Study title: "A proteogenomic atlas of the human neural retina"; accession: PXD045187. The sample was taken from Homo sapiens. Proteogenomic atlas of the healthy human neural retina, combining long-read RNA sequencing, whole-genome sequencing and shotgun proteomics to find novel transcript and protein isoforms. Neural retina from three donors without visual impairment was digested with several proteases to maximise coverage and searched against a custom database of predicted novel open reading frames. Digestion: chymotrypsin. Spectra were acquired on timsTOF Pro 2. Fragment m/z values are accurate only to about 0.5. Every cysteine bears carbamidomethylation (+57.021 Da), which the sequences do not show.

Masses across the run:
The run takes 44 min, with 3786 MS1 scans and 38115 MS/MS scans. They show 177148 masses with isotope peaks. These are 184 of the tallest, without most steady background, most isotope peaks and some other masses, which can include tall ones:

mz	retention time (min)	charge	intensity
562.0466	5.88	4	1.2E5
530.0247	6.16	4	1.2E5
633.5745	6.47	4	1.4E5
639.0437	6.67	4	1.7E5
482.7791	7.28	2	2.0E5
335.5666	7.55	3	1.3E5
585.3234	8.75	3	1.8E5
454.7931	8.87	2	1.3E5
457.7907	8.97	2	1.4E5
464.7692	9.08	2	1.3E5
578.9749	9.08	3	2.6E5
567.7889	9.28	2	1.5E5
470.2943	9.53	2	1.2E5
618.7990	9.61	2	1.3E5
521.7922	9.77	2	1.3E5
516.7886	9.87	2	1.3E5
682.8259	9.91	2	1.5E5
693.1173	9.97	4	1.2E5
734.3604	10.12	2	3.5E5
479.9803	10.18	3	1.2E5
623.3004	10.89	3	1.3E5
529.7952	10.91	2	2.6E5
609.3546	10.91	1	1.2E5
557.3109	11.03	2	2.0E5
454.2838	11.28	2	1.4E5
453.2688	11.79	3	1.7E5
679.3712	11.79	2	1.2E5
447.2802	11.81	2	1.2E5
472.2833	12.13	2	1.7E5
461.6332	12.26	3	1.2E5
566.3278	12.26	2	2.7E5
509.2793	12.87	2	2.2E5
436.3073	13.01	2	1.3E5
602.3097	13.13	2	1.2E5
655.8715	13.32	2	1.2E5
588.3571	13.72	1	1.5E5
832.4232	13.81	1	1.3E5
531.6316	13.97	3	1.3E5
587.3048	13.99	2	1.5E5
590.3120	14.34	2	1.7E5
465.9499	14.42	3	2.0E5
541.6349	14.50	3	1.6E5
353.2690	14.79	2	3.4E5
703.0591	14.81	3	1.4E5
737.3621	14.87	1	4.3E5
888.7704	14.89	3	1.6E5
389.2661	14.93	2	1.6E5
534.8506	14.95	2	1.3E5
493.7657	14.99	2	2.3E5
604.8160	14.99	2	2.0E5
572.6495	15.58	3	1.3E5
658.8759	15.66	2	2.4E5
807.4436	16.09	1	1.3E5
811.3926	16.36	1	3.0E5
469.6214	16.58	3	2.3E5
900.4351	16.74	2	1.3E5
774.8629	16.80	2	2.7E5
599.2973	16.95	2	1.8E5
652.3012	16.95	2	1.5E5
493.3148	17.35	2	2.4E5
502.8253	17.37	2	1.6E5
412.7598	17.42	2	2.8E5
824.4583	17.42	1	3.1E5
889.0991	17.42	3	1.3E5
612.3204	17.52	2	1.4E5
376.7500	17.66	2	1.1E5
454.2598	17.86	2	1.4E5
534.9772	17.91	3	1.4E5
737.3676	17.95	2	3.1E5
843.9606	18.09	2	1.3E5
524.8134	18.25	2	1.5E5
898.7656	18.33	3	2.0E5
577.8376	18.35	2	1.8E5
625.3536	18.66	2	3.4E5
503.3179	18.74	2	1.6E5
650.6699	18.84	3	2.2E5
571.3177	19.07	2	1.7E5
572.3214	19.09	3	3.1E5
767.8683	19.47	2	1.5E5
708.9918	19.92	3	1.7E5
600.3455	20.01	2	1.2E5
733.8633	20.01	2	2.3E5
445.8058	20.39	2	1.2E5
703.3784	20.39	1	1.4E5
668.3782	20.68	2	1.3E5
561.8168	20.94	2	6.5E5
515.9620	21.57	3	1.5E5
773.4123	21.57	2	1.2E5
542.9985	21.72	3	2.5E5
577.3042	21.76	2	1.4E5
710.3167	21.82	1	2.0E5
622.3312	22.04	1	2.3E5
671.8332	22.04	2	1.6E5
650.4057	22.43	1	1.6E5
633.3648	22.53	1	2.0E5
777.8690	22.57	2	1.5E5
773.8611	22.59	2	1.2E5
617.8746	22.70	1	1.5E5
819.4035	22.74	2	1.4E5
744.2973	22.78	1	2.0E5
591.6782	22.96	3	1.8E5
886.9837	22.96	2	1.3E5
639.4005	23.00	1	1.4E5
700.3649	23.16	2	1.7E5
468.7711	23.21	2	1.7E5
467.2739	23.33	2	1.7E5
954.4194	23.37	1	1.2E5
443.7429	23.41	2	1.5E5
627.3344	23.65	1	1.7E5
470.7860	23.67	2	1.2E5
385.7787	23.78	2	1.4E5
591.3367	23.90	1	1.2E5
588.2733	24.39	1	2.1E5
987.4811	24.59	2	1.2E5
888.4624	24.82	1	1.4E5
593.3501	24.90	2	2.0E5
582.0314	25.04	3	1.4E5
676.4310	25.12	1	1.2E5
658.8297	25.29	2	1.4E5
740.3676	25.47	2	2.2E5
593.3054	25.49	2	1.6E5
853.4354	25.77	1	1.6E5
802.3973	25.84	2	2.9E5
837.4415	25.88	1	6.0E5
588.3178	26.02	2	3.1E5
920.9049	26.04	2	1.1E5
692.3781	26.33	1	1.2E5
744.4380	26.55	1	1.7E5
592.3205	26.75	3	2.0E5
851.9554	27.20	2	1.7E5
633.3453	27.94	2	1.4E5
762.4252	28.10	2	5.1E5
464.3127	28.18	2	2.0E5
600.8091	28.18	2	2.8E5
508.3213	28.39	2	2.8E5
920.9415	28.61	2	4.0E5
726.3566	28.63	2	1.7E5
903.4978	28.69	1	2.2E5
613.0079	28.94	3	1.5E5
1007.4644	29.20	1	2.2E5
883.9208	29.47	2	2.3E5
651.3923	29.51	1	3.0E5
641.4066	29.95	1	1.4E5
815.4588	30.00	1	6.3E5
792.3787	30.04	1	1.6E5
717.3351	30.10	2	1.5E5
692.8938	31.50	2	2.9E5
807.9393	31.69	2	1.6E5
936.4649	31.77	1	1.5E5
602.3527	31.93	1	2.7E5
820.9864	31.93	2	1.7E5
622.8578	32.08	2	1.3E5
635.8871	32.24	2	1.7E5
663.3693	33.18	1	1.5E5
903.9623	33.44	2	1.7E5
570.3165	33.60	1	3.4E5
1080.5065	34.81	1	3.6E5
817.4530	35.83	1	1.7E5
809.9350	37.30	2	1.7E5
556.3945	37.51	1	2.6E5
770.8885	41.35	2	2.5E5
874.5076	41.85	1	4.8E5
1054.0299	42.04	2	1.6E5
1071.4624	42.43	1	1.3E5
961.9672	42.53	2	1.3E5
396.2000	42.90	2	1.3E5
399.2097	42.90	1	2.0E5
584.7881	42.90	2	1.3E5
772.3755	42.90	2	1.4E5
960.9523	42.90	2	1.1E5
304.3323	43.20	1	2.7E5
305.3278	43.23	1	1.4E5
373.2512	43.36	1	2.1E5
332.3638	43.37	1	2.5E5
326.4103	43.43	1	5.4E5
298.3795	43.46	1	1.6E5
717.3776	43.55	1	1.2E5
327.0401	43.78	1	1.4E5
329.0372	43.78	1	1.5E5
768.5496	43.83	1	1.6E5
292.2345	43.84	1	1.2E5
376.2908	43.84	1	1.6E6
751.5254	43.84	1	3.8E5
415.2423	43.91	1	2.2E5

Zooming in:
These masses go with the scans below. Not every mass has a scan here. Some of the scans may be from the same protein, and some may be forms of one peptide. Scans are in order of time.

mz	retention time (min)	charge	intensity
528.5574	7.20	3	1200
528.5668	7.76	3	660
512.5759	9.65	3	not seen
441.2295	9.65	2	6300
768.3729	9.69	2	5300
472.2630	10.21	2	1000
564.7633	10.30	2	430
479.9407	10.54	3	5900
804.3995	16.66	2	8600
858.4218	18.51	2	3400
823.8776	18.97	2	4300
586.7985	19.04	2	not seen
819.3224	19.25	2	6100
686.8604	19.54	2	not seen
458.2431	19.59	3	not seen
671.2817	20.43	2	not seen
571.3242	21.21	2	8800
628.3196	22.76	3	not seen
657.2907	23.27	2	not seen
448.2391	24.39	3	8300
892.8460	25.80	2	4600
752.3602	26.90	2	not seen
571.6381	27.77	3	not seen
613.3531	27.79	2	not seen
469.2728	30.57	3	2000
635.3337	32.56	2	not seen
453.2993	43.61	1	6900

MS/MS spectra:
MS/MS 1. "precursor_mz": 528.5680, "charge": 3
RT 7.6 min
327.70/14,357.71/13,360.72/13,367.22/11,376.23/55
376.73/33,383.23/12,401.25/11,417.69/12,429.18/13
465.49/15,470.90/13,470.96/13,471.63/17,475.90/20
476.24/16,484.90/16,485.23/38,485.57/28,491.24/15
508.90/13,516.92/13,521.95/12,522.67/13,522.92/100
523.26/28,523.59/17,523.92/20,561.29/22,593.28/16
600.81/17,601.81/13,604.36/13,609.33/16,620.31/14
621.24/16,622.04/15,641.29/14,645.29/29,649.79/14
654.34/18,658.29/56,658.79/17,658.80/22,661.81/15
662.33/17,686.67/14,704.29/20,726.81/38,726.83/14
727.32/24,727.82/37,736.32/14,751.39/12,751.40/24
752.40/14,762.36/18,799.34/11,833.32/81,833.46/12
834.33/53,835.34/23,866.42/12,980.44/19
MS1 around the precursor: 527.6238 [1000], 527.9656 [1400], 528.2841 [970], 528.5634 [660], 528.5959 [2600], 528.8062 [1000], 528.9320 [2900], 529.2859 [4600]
Peak annotations: 383.23 -> y3, 654.34 -> y5, 751.40 -> y6, 376.23 -> y6^2, 866.42 -> y7, 980.44 -> y8, 604.36 -> b5, 833.32 -> b7, 523.26 -> b9^2, 658.29 -> b11^2, 726.81 -> b12^2, 485.23 -> b12^3, 429.18 -> b3-17, 327.70 -> y8^3 or y5^2, 752.40 -> y6 isotope
First choice: ECRASNDPDRNHL (confidence 99%)
Protein: Basigin (BSG, P35613)

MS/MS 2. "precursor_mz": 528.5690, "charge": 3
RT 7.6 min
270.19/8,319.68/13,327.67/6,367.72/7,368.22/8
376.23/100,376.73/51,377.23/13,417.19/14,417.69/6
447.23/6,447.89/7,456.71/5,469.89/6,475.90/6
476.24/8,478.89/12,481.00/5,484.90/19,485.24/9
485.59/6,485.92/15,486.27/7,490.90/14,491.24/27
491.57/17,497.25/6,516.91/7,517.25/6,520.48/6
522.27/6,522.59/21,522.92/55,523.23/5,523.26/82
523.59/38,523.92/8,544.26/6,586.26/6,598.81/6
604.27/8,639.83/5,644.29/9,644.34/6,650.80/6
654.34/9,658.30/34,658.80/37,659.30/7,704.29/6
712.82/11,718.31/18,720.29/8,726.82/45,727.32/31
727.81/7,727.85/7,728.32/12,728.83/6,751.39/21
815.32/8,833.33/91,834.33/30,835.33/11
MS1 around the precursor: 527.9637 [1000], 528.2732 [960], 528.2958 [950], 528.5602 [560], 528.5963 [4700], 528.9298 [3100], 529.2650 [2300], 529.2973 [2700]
The same precursor as scan 1 and at about the same time. The peaks in common include scan 1's b5, b7, b9^2, b11^2, b12^2, y5, y6 and y6^2.
Peak annotations: 654.34 -> y5, 751.39 -> y6, 376.23 -> y6^2, 490.90 -> y8^2, 517.25 -> b4, 604.27 -> b5, 718.31 -> b6, 833.33 -> b7, 417.19 -> b7^2, 523.26 -> b9^2, 658.30 -> b11^2, 726.82 -> b12^2, 586.26 -> b5-18, 815.32 -> b7-18, 522.92 -> p-18^3, 834.33 -> b7 isotope
First choice: ECRASNDPDRNHL (confidence 99%)
Protein: Basigin (BSG, P35613)

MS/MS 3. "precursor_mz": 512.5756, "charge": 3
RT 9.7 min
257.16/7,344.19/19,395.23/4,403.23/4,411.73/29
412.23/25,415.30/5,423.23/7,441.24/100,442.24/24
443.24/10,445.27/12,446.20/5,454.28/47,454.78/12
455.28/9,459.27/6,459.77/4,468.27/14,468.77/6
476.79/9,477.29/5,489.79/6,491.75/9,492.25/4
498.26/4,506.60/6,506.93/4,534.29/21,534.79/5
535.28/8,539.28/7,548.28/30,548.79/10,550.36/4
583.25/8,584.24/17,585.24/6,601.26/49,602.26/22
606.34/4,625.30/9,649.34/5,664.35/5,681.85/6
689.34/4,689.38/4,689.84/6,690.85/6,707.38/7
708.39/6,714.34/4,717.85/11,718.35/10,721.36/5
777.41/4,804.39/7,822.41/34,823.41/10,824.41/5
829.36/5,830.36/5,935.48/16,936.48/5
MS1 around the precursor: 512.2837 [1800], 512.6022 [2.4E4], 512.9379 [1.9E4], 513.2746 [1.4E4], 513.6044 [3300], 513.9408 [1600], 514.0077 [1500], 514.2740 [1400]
Peak annotations: 257.16 -> y2, 344.19 -> y3, 441.24 -> y4, 601.26 -> y5, 714.34 -> y6, 829.36 -> y7, 625.30 -> y10^2, 717.85 -> y12^2, 707.38 -> b6, 822.41 -> b7, 411.73 -> b7^2, 935.48 -> b8, 468.27 -> b8^2, 548.28 -> b9^2, 690.85 -> b12^2, 423.23 -> y4-18, 583.25 -> y5-18, 804.39 -> b7-18, 442.24 -> y4 isotope, 602.26 -> y5 isotope, 823.41 -> b7 isotope, 936.48 -> b8 isotope
First choice: TGKKYEDICPSTH (confidence 99%)
Protein: Eukaryotic translation initiation factor 5A-1 (EIF5A, P63241) (or a close relative)

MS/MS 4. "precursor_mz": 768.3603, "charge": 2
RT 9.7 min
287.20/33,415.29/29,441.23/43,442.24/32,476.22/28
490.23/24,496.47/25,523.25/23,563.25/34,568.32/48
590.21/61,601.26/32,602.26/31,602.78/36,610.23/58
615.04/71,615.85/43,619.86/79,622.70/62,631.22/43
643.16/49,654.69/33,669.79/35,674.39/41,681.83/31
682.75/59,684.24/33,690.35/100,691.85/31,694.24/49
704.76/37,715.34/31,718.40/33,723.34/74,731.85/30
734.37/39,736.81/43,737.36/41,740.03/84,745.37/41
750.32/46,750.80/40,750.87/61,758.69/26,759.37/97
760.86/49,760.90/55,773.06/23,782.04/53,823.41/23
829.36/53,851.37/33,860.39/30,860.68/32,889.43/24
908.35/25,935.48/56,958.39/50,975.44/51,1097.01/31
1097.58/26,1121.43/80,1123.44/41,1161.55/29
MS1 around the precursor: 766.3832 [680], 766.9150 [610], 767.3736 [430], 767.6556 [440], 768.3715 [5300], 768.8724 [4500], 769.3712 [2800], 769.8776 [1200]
Same neutral mass as scan 3, in a different charge state and at about the same time. Shared peaks include that scan's b8, y4, y5 and y7.
Peak annotations: 441.23 -> y4, 601.26 -> y5, 829.36 -> y7, 958.39 -> y8, 1121.43 -> y9, 287.20 -> b3, 415.29 -> b4, 935.48 -> b8, 759.37 -> p-18^2
First choice: TGKKYEDICPSTH (confidence 99%)
Protein: Eukaryotic translation initiation factor 5A-1 (EIF5A, P63241) (or a close relative)

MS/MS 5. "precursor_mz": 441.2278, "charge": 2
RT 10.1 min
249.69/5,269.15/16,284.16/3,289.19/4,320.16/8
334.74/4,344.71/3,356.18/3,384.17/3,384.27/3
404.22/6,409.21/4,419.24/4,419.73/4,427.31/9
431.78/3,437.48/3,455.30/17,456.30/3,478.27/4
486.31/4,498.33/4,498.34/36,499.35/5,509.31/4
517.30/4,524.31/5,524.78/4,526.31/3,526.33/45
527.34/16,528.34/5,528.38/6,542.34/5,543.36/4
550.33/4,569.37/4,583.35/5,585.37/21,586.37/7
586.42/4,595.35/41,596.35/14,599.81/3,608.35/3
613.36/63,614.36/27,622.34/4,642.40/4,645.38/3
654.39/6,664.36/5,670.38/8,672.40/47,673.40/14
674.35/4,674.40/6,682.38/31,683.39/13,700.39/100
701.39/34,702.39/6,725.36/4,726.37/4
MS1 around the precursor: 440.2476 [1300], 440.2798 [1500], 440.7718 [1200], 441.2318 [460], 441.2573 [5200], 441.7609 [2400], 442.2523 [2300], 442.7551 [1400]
Peak annotations: 269.15 -> y2, 356.18 -> y3, 498.34 -> y5, 569.37 -> y6, 725.36 -> y7, 384.27 -> b4, 455.30 -> b5, 526.33 -> b6, 613.36 -> b7, 700.39 -> b8, 409.21 -> y4-18, 509.31 -> b6-17, 595.35 -> b7-18, 682.38 -> b8-18, 585.37 -> a7, 427.31 -> y4 or a5, 456.30 -> b5 isotope, 499.35 -> y5 isotope, 527.34 -> b6 isotope, 614.36 -> b7 isotope, 701.39 -> b8 isotope
First choice: GVRAAASSY (confidence 99%)
Protein: RNA-binding protein 14 (RBM14, Q96PK6)

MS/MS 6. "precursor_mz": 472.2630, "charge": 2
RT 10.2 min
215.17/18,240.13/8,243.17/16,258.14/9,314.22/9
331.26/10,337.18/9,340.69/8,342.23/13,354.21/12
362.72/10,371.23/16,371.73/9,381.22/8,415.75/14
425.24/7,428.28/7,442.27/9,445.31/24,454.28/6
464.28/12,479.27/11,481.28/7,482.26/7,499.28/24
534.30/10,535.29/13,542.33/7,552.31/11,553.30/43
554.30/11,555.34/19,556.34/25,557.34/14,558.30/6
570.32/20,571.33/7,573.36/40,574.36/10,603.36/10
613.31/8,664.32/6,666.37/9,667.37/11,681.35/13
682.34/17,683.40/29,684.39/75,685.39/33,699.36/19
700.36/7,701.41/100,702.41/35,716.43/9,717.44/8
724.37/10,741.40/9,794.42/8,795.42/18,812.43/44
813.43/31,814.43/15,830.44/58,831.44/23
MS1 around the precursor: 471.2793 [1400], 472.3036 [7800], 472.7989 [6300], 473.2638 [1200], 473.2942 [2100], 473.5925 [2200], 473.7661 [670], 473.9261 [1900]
Peak annotations: 331.26 -> y3, 445.31 -> y4, 573.36 -> y5, 701.41 -> y6, 830.44 -> y7, 415.75 -> y7^2, 243.17 -> b2, 371.23 -> b3, 499.28 -> b4, 613.31 -> b5, 741.40 -> b6, 812.43 -> b7, 314.22 -> y3-17, 428.28 -> y4-17, 556.34 -> y5-17, 684.39 -> y6-17, 354.21 -> b3-17, 481.28 -> b4-18, 724.37 -> b6-17, 794.42 -> b7-18, 795.42 -> b7-17, 215.17 -> a2, 574.36 -> y5 isotope, 685.39 -> y6-17 isotope, 702.41 -> y6 isotope, 831.44 -> y7 isotope
First choice: LEQQNKAL (confidence 99%)
Protein: Glial fibrillary acidic protein (GFAP, P14136)

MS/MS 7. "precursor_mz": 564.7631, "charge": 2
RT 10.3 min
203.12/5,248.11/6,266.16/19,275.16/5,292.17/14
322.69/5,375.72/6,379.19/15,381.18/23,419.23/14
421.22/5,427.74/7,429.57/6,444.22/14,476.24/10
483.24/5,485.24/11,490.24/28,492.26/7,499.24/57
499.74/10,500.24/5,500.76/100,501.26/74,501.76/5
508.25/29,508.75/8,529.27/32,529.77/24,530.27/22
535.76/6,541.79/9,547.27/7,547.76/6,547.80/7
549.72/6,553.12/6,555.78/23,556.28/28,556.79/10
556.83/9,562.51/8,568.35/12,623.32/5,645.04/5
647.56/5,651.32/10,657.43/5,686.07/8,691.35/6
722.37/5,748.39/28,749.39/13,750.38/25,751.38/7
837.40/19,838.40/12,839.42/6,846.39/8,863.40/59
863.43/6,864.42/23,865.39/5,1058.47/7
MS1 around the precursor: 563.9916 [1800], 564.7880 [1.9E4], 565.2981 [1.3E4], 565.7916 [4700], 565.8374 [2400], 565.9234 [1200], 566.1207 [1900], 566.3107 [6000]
Peak annotations: 292.17 -> y2, 379.19 -> y3, 748.39 -> y6, 863.40 -> y7, 500.76 -> y8^2, 529.27 -> y9^2, 266.16 -> b3, 381.18 -> b4, 651.32 -> b6, 750.38 -> b7, 837.40 -> b8, 419.23 -> b8^2, 499.24 -> b9^2, 275.16 -> y2-17, 846.39 -> y7-17, 248.11 -> b3-18, 623.32 -> a6, 722.37 -> a7, 555.78 -> p-18^2, 749.39 -> y6 isotope, 751.38 -> b7 isotope, 838.40 -> b8 isotope
First choice: AGHDNRVSCL (confidence 99%)
Protein: Guanine nucleotide-binding protein G(I)/G(S)/G(T) subunit beta-1 (GNB1, P62873) (or a close relative)

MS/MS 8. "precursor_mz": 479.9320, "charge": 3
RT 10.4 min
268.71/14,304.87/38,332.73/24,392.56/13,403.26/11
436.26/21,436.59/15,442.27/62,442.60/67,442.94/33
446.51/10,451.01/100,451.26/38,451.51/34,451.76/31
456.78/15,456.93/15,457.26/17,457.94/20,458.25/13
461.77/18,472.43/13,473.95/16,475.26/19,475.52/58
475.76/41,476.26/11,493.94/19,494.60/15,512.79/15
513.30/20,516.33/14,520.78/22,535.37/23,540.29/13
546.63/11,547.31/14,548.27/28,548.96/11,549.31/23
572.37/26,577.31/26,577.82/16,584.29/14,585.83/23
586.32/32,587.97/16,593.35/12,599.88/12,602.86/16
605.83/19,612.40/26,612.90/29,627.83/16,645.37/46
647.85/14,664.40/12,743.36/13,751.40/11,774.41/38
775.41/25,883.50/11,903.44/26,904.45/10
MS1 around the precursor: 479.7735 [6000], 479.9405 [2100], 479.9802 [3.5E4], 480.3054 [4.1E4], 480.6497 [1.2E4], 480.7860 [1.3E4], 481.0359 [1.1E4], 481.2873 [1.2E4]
Peak annotations: 516.33 -> y4, 645.37 -> y5, 774.41 -> y6, 903.44 -> y7, 520.78 -> y8^2, 577.31 -> y9^2, 535.37 -> b4, 664.40 -> b5, 332.73 -> b5^2, 461.77 -> b7^2, 904.45 -> y7 isotope
First choice: RKIHEEEVREL (confidence 99%)
Protein: Glial fibrillary acidic protein (GFAP, P14136)

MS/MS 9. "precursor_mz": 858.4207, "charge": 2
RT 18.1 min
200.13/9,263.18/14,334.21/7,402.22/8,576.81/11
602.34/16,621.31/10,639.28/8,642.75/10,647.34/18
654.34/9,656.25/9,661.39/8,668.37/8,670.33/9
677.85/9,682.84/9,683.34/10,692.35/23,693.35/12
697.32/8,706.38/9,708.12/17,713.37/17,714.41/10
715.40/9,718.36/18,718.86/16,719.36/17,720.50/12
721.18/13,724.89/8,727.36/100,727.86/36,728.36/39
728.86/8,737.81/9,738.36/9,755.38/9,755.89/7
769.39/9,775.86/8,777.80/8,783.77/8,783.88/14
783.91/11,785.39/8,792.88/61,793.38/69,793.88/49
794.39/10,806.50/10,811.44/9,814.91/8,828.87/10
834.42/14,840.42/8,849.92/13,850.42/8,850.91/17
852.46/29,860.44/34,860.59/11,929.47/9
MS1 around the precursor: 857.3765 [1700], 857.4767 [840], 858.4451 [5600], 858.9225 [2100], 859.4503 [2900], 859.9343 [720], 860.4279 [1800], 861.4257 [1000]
Peak annotations: 263.18 -> y2, 334.21 -> y3, 621.31 -> y6, 602.34 -> b6, 852.46 -> b8, 727.36 -> b14^2, 792.88 -> b15^2, 834.42 -> b8-18
First choice: AVKSSEHINEGETAML (confidence 85%)
Protein: Basigin (BSG, P35613)

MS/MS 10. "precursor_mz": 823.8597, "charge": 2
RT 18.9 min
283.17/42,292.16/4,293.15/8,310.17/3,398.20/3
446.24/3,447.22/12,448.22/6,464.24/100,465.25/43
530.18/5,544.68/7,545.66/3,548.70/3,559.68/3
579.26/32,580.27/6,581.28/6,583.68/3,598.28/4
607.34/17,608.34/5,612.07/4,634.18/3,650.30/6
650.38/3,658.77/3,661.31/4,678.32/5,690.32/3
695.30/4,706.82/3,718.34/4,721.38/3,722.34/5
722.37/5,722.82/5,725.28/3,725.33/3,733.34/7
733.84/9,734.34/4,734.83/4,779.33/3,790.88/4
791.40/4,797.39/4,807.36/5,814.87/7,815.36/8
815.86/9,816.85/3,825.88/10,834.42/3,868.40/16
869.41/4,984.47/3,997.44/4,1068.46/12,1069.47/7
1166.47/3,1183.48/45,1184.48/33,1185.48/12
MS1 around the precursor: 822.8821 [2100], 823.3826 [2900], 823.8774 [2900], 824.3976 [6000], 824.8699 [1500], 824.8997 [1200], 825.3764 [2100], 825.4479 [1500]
Peak annotations: 310.17 -> y2, 464.24 -> y4, 579.26 -> y5, 650.30 -> y6, 779.33 -> y7, 607.34 -> b5, 721.38 -> b6, 868.40 -> b7, 997.44 -> b8, 1068.46 -> b9, 1183.48 -> b10, 292.16 -> y2-18, 293.15 -> y2-17, 446.24 -> y4-18, 447.22 -> y4-17, 1166.47 -> b10-17, 814.87 -> p-18^2, 465.25 -> y4 isotope, 580.27 -> y5 isotope, 608.34 -> b5 isotope, 869.41 -> b7 isotope, 1069.47 -> b9 isotope, 1184.48 -> b10 isotope
First choice: HIENLNM[Oxidation]EADPGQY (confidence 99%)
Protein: Basigin (BSG, P35613)

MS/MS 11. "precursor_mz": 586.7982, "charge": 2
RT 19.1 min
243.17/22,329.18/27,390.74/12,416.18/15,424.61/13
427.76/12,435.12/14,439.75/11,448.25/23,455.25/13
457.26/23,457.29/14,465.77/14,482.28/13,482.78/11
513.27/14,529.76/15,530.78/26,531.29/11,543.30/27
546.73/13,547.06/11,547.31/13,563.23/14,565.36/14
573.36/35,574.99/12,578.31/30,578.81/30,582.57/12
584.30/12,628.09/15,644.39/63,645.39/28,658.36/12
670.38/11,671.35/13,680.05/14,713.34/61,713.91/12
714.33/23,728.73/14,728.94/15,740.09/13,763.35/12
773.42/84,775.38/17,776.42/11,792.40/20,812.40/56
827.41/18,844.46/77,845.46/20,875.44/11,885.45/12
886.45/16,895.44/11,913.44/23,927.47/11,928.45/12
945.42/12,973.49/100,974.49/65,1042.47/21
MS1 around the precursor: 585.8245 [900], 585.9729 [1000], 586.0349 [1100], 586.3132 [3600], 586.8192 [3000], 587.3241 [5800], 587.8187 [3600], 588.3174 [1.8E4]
Peak annotations: 573.36 -> y4, 644.39 -> y5, 773.42 -> y6, 844.46 -> y7, 973.49 -> y8, 329.18 -> b3, 713.34 -> b7, 827.41 -> y7-17, 645.39 -> y5 isotope, 845.46 -> y7 isotope, 974.49 -> y8 isotope
First choice: AQEAEALRRE (confidence 55%); or AQEAEAARVDL (confidence 30%)

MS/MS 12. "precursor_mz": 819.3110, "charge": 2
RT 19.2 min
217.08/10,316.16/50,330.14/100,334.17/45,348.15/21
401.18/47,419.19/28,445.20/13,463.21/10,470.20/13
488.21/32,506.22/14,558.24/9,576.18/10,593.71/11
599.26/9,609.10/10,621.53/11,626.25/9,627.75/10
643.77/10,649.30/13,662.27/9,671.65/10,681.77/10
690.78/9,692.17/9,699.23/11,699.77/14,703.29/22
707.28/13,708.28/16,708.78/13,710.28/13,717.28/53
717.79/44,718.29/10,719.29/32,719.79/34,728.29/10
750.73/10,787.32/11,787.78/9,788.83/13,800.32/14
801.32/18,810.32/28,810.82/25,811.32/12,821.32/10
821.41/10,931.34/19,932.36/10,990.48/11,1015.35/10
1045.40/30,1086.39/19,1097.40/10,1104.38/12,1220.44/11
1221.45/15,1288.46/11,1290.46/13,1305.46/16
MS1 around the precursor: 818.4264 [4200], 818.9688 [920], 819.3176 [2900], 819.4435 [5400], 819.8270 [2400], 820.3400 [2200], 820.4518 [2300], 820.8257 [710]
Peak annotations: 334.17 -> y2, 463.21 -> y3, 800.32 -> y6, 931.34 -> y7, 1045.40 -> y8, 1290.46 -> y11, 719.29 -> y12^2, 348.15 -> b3, 419.19 -> b4, 506.22 -> b5, 707.28 -> b7, 1104.38 -> b10, 717.28 -> b13^2, 316.16 -> y2-18, 445.20 -> y3-18, 330.14 -> b3-18, 401.18 -> b4-18, 821.32 -> b8-17, 1086.39 -> b10-18, 488.21 -> b5-18 or b9^2, 932.36 -> y7 isotope
First choice: EAM[Oxidation]ASSNMHEAEEW (confidence 99%)
Protein: Glial fibrillary acidic protein (GFAP, P14136)

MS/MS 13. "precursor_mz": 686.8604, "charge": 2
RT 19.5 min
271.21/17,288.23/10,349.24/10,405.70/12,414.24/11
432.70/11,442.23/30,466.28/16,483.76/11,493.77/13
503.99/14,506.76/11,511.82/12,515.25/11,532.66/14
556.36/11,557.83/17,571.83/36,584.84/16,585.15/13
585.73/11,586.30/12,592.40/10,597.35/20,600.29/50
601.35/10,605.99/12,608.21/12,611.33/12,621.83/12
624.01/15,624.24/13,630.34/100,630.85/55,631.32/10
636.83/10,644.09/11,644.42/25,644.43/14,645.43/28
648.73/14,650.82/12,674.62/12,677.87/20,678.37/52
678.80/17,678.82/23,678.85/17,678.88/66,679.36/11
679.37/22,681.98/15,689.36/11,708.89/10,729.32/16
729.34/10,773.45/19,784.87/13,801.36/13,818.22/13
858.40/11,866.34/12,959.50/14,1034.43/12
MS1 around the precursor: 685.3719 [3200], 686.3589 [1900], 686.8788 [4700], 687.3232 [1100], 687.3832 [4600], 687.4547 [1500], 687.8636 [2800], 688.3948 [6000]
Peak annotations: 288.23 -> y2, 644.42 -> y6, 773.45 -> y7, 959.50 -> y9, 414.24 -> b3, 600.29 -> b5, 729.32 -> b6, 271.21 -> y2-17, 556.36 -> y5-17, 677.87 -> p-18^2, 601.35 -> b5 isotope
First choice: RQEADEATLARL (confidence 90%)
Protein: Glial fibrillary acidic protein (GFAP, P14136)

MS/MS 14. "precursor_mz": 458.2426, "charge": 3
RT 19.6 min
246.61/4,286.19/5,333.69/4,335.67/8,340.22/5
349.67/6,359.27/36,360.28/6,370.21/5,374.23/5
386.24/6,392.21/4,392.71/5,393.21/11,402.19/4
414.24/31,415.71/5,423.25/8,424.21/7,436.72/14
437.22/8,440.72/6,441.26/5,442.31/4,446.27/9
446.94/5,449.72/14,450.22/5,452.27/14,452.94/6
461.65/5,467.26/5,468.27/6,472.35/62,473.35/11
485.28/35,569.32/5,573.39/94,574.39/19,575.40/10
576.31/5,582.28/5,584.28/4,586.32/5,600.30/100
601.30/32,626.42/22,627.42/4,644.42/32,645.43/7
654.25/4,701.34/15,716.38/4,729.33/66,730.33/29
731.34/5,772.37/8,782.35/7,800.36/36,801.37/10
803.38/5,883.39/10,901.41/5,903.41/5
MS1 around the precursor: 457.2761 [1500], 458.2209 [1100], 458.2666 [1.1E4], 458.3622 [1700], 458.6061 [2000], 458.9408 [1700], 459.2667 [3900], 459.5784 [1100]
The same neutral mass as scan 13, in a different charge state and at about the same time. Shared peaks include scan 13's b3, b5, b6 and y6.
Peak annotations: 359.27 -> y3, 472.35 -> y4, 573.39 -> y5, 644.42 -> y6, 414.24 -> b3, 485.28 -> b4, 600.30 -> b5, 729.33 -> b6, 800.36 -> b7, 901.41 -> b8, 626.42 -> y6-18, 467.26 -> b4-18, 468.27 -> b4-17, 582.28 -> b5-18, 782.35 -> b7-18, 883.39 -> b8-18, 386.24 -> a3, 452.27 -> p-18^3, 360.28 -> y3 isotope, 473.35 -> y4 isotope, 574.39 -> y5 isotope, 601.30 -> b5 isotope, 645.43 -> y6 isotope, 730.33 -> b6 isotope, 801.37 -> b7 isotope
First choice: RQEADEATLARL (confidence 99%)
Protein: Glial fibrillary acidic protein (GFAP, P14136)

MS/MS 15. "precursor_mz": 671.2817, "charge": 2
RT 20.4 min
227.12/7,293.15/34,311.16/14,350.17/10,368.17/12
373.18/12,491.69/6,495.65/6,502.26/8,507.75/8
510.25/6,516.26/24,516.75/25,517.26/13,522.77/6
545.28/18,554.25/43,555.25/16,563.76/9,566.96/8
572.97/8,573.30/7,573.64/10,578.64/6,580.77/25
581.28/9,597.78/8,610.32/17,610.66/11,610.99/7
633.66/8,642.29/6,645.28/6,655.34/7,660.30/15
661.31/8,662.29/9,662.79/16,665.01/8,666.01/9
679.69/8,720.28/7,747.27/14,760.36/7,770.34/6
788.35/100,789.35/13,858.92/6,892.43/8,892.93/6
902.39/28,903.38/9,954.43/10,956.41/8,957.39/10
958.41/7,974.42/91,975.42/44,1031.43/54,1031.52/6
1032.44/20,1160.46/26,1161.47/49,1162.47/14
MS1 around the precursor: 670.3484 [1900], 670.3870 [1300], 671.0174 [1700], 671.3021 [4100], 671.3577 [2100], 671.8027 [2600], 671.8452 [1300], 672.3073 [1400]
Peak annotations: 311.16 -> y2, 368.17 -> y3, 554.25 -> y4, 545.28 -> b5, 660.30 -> b6, 788.35 -> b7, 974.42 -> b8, 1031.43 -> b9, 516.26 -> b9^2, 1160.46 -> b10, 580.77 -> b10^2, 293.15 -> y2-18, 350.17 -> y3-18, 642.29 -> b6-18, 770.34 -> b7-18, 956.41 -> b8-18, 957.39 -> b8-17, 760.36 -> a7, 662.29 -> p-18^2, 555.25 -> y4 isotope, 661.31 -> b6 isotope, 789.35 -> b7 isotope, 958.41 -> b8-17 isotope, 975.42 -> b8 isotope
First choice: KVDSDDQWGEY (confidence 99%)
Protein: Basigin (BSG, P35613)

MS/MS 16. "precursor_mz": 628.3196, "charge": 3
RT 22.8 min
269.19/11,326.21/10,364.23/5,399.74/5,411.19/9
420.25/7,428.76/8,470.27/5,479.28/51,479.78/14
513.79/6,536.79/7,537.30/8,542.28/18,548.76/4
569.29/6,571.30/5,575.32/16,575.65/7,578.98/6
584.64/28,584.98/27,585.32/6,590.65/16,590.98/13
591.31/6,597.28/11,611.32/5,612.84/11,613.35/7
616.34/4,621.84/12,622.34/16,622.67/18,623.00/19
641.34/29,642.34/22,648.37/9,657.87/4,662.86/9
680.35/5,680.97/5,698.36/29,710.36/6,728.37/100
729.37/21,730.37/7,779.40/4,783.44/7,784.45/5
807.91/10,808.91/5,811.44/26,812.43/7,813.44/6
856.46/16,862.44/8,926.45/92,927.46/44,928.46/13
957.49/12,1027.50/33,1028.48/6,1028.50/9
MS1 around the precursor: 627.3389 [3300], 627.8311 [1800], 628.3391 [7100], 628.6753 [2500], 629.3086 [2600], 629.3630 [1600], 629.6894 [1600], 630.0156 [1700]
Peak annotations: 269.19 -> y2, 326.21 -> y3, 542.28 -> y5, 641.34 -> y6, 728.37 -> y7, 856.46 -> y8, 428.76 -> y8^2, 957.49 -> y9, 479.28 -> y9^2, 536.79 -> y10^2, 611.32 -> b5, 698.36 -> b6, 811.44 -> b7, 926.45 -> b8, 1027.50 -> b9, 621.84 -> b11^2, 779.40 -> b14^2, 807.91 -> b15^2, 710.36 -> y7-18, 364.23 -> b3-17, 680.35 -> b6-18, 612.84 -> b11-18^2, 783.44 -> a7, 622.67 -> p-18^3, 729.37 -> y7 isotope, 812.43 -> b7 isotope, 927.46 -> b8 isotope, 1028.48 -> b9 isotope
First choice: [Gln->pyro-Glu]-QIRETSLDTKSVSEGHL (confidence 99%)
Protein: Glial fibrillary acidic protein (GFAP, P14136)

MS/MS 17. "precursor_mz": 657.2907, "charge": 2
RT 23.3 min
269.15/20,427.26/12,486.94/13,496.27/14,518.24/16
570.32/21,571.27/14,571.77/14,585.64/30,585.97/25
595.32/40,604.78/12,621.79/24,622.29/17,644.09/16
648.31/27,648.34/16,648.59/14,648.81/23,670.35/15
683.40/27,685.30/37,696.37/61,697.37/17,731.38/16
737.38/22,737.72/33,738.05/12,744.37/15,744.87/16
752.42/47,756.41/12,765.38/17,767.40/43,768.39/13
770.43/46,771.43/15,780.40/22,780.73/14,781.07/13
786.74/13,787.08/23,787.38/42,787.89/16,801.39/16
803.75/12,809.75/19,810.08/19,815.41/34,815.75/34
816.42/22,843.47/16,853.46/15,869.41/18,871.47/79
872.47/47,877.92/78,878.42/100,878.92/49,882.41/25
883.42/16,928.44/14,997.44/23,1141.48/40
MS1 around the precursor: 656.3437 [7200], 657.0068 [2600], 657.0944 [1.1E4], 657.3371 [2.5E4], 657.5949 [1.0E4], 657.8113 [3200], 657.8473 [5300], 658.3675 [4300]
Peak annotations: 595.32 -> y4, 696.37 -> y5, 767.40 -> y6, 882.41 -> y7, 997.44 -> y8, 1141.48 -> y10, 621.79 -> y11^2, 648.31 -> p-18^2, 697.37 -> y5 isotope, 768.39 -> y6 isotope, 883.42 -> y7 isotope
First choice: ATGSDDATCRLF (confidence 99%)
Protein: Guanine nucleotide-binding protein G(I)/G(S)/G(T) subunit beta-1 (GNB1, P62873) (or a close relative)

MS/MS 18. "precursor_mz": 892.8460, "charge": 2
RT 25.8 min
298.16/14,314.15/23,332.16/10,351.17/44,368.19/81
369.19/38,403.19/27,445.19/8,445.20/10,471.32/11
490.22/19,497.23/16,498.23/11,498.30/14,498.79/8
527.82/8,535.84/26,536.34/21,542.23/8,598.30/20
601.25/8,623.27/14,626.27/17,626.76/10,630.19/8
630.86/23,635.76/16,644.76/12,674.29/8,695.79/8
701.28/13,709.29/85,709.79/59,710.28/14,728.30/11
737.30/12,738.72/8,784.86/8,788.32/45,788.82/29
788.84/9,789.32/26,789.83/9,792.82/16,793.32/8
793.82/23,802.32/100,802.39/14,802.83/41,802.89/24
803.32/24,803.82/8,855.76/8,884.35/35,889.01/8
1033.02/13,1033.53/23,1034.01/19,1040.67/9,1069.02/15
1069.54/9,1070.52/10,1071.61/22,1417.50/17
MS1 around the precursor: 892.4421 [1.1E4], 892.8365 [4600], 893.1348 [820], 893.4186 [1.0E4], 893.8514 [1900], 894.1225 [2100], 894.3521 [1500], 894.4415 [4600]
Peak annotations: 368.19 -> y2, 497.23 -> y3, 626.27 -> y4, 792.82 -> y13^2, 332.16 -> b3, 403.19 -> b4, 490.22 -> b5, 1417.50 -> b13, 709.29 -> b13^2, 802.32 -> b14^2, 314.15 -> b3-18, 674.29 -> b7-17, 1070.52 -> b10-18
First choice: EAMASSNMHEAEEWY (confidence 99%)
Protein: Glial fibrillary acidic protein (GFAP, P14136)

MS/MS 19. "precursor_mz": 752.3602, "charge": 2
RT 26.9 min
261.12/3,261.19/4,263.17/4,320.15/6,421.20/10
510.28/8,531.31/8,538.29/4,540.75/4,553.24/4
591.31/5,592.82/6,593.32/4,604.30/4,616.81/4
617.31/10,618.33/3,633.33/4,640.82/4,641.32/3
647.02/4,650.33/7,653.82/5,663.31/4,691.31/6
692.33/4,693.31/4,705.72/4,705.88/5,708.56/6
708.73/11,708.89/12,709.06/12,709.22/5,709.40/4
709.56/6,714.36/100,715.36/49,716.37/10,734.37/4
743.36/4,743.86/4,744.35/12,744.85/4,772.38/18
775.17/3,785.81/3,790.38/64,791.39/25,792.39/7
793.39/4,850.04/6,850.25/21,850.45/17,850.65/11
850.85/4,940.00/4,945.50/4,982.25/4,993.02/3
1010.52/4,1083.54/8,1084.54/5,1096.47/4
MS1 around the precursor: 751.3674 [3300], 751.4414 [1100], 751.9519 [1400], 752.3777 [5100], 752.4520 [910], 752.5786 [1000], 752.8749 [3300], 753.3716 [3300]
Peak annotations: 320.15 -> y2, 421.20 -> y3, 617.31 -> y5, 714.36 -> y6, 604.30 -> b5, 691.31 -> b6, 790.38 -> b7, 1083.54 -> b10, 772.38 -> b7-18, 663.31 -> a6, 618.33 -> y5 isotope, 715.36 -> y6 isotope, 791.39 -> b7 isotope, 1084.54 -> b10 isotope
First choice: VCKSESVPPVTDW (confidence 99%)
Protein: Basigin (BSG, P35613)

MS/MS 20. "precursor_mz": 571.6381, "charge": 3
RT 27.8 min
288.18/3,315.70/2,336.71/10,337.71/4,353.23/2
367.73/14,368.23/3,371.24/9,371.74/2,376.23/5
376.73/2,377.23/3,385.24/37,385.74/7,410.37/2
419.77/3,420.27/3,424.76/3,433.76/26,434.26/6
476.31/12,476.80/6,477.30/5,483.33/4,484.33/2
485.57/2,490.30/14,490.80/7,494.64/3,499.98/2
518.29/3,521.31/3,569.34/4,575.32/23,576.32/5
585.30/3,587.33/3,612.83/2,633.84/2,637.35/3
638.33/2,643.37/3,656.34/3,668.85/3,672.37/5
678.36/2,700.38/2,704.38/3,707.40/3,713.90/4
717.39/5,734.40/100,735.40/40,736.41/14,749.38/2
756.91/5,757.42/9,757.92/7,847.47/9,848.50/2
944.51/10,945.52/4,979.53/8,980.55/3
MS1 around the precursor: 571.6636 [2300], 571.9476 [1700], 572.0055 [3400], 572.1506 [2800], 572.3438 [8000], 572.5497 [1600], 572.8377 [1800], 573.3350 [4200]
Peak annotations: 637.35 -> y5, 734.40 -> y6, 367.73 -> y6^2, 847.47 -> y7, 944.51 -> y8, 521.31 -> y9^2, 643.37 -> y11^2, 756.91 -> y13^2, 575.32 -> b5, 672.37 -> b6, 336.71 -> b6^2, 385.24 -> b7^2, 433.76 -> b8^2, 979.53 -> b9, 490.30 -> b9^2, 518.29 -> y4-18, 576.32 -> b5 isotope, 735.40 -> y6 isotope, 945.52 -> y8 isotope, 980.55 -> b9 isotope
First choice: SLARM[Oxidation]PPPLPTRVDF (confidence 90%)
Protein: Glial fibrillary acidic protein (GFAP, P14136)

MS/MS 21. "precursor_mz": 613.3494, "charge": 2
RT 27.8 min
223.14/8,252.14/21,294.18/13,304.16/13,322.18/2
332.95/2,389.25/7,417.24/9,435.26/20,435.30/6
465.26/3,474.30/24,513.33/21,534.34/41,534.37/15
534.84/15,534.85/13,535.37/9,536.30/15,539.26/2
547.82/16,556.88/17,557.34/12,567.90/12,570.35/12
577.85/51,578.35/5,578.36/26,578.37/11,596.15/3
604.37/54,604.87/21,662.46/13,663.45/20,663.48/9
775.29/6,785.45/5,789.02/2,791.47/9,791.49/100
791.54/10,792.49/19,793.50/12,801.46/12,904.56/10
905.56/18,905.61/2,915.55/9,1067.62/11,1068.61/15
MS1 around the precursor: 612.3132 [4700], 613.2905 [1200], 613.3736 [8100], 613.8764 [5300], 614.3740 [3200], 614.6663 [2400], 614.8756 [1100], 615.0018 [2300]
Peak annotations: 534.34 -> y4, 662.46 -> y5, 791.49 -> y6, 904.56 -> y7, 1067.62 -> y8, 577.85 -> y9^2, 322.18 -> b3, 474.30 -> b8^2, 547.82 -> b9^2, 304.16 -> b3-18, 294.18 -> a3, 536.30 -> a5, 417.24 -> b4-18 or y3-18, 435.26 -> b4 or y3, 604.37 -> p-18^2
First choice: ASYIEKVRFL (confidence 99%)
Protein: Glial fibrillary acidic protein (GFAP, P14136)

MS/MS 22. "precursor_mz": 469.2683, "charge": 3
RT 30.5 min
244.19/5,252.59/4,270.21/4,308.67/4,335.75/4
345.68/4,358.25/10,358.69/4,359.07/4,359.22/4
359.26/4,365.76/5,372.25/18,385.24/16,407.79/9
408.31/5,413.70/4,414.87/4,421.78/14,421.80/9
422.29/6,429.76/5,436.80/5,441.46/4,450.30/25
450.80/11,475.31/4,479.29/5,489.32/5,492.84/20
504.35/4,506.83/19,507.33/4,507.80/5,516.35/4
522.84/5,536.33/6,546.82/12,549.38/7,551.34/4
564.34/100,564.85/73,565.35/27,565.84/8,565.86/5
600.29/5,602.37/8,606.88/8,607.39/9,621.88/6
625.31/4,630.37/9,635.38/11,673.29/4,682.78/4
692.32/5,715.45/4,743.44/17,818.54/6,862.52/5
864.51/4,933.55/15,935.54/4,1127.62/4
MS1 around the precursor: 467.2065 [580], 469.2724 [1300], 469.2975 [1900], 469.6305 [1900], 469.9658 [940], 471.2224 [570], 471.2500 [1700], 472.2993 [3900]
Peak annotations: 507.33 -> y4, 564.34 -> y5, 630.37 -> b6, 743.44 -> b7, 372.25 -> b7^2, 421.78 -> b8^2, 1127.62 -> b11, 489.32 -> y4-18, 475.31 -> b5-18, 602.37 -> a6, 450.30 -> b9^2 or y12^3, 506.83 -> y9^2 or b10^2
First choice: GHAKVHLVGIDIF (confidence 99%)
Protein: Eukaryotic translation initiation factor 5A-1 (EIF5A, P63241) (or a close relative)

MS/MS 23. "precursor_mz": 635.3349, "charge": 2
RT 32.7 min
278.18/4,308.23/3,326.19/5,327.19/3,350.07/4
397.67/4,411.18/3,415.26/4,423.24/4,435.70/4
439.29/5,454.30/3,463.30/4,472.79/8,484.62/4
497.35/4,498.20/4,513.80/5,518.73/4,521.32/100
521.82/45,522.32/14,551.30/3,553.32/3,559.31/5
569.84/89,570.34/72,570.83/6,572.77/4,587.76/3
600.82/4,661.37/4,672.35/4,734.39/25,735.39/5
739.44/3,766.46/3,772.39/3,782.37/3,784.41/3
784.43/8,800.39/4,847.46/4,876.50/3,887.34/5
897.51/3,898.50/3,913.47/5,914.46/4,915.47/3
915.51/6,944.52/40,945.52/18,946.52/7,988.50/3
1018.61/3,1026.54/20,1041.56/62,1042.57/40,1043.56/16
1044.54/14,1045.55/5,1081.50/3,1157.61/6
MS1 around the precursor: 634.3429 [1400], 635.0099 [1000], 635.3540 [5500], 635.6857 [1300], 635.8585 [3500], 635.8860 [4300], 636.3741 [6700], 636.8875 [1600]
Relative to scan 20, the neutral mass is about 443.24 Da lighter. The peaks in common include scan 20's y7, y8 and y9^2.
Peak annotations: 847.46 -> y7, 944.52 -> y8, 472.79 -> y8^2, 1041.56 -> y9, 521.32 -> y9^2, 569.84 -> y10^2, 326.19 -> b3, 423.24 -> b4, 308.23 -> b3-18, 734.39 -> y6 or b7, 945.52 -> y8 isotope, 1042.57 -> y9 isotope
First choice: MPPPLPTRVDF (confidence 99%)
Protein: Glial fibrillary acidic protein (GFAP, P14136)

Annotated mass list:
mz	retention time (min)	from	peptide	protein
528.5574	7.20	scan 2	ECRASNDPDRNHL	BSG
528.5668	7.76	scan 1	ECRASNDPDRNHL	BSG
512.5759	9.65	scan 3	TGKKYEDICPSTH	EIF5A (or a close relative)
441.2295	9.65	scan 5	GVRAAASSY	RBM14
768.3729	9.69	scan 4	TGKKYEDICPSTH	EIF5A (or a close relative)
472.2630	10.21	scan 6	LEQQNKAL	GFAP
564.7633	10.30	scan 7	AGHDNRVSCL	GNB1 (or a close relative)
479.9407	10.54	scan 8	RKIHEEEVREL	GFAP
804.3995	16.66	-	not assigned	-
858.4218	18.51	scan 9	AVKSSEHINEGETAML	BSG
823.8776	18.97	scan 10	HIENLNM[Oxidation]EADPGQY	BSG
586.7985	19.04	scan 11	AQEAEALRRE (uncertain)	-
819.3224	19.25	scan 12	EAM[Oxidation]ASSNMHEAEEW	GFAP
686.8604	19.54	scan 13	RQEADEATLARL	GFAP
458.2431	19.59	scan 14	RQEADEATLARL	GFAP
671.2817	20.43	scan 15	KVDSDDQWGEY	BSG
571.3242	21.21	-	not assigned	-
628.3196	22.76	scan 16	[Gln->pyro-Glu]-QIRETSLDTKSVSEGHL	GFAP
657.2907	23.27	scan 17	ATGSDDATCRLF	GNB1 (or a close relative)
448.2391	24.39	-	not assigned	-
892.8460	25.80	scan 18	EAMASSNMHEAEEWY	GFAP
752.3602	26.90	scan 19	VCKSESVPPVTDW	BSG
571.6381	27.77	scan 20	SLARM[Oxidation]PPPLPTRVDF	GFAP
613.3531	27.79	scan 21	ASYIEKVRFL	GFAP
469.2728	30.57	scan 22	GHAKVHLVGIDIF	EIF5A (or a close relative)
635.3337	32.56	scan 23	MPPPLPTRVDF	GFAP
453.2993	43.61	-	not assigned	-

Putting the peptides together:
- Scans 1, 2, 9, 10, 15 and 19: 5 peptides of Basigin (BSG, P35613). These scans cover residues 107-119, 191-201, 225-253 and 286-299 of its 385 residues.
- Scans 3, 4 and 22: 2 peptides of Eukaryotic translation initiation factor 5A-1 (EIF5A, P63241). These scans cover residues 52-77 of its 154 residues. Each could also come from a close relative.
- Scans 6, 8, 12, 13, 14, 16, 18, 20, 21 and 23: 9 peptides of Glial fibrillary acidic protein (GFAP, P14136). These scans cover residues 38-52, 81-97, 173-184, 201-211, 243-257 and 388-404 of its 432 residues.
- Scans 7 and 17: 2 peptides of Guanine nucleotide-binding protein G(I)/G(S)/G(T) subunit beta-1 (GNB1, P62873). These scans cover residues 242-253 and 309-318 of its 340 residues. Each could also come from a close relative.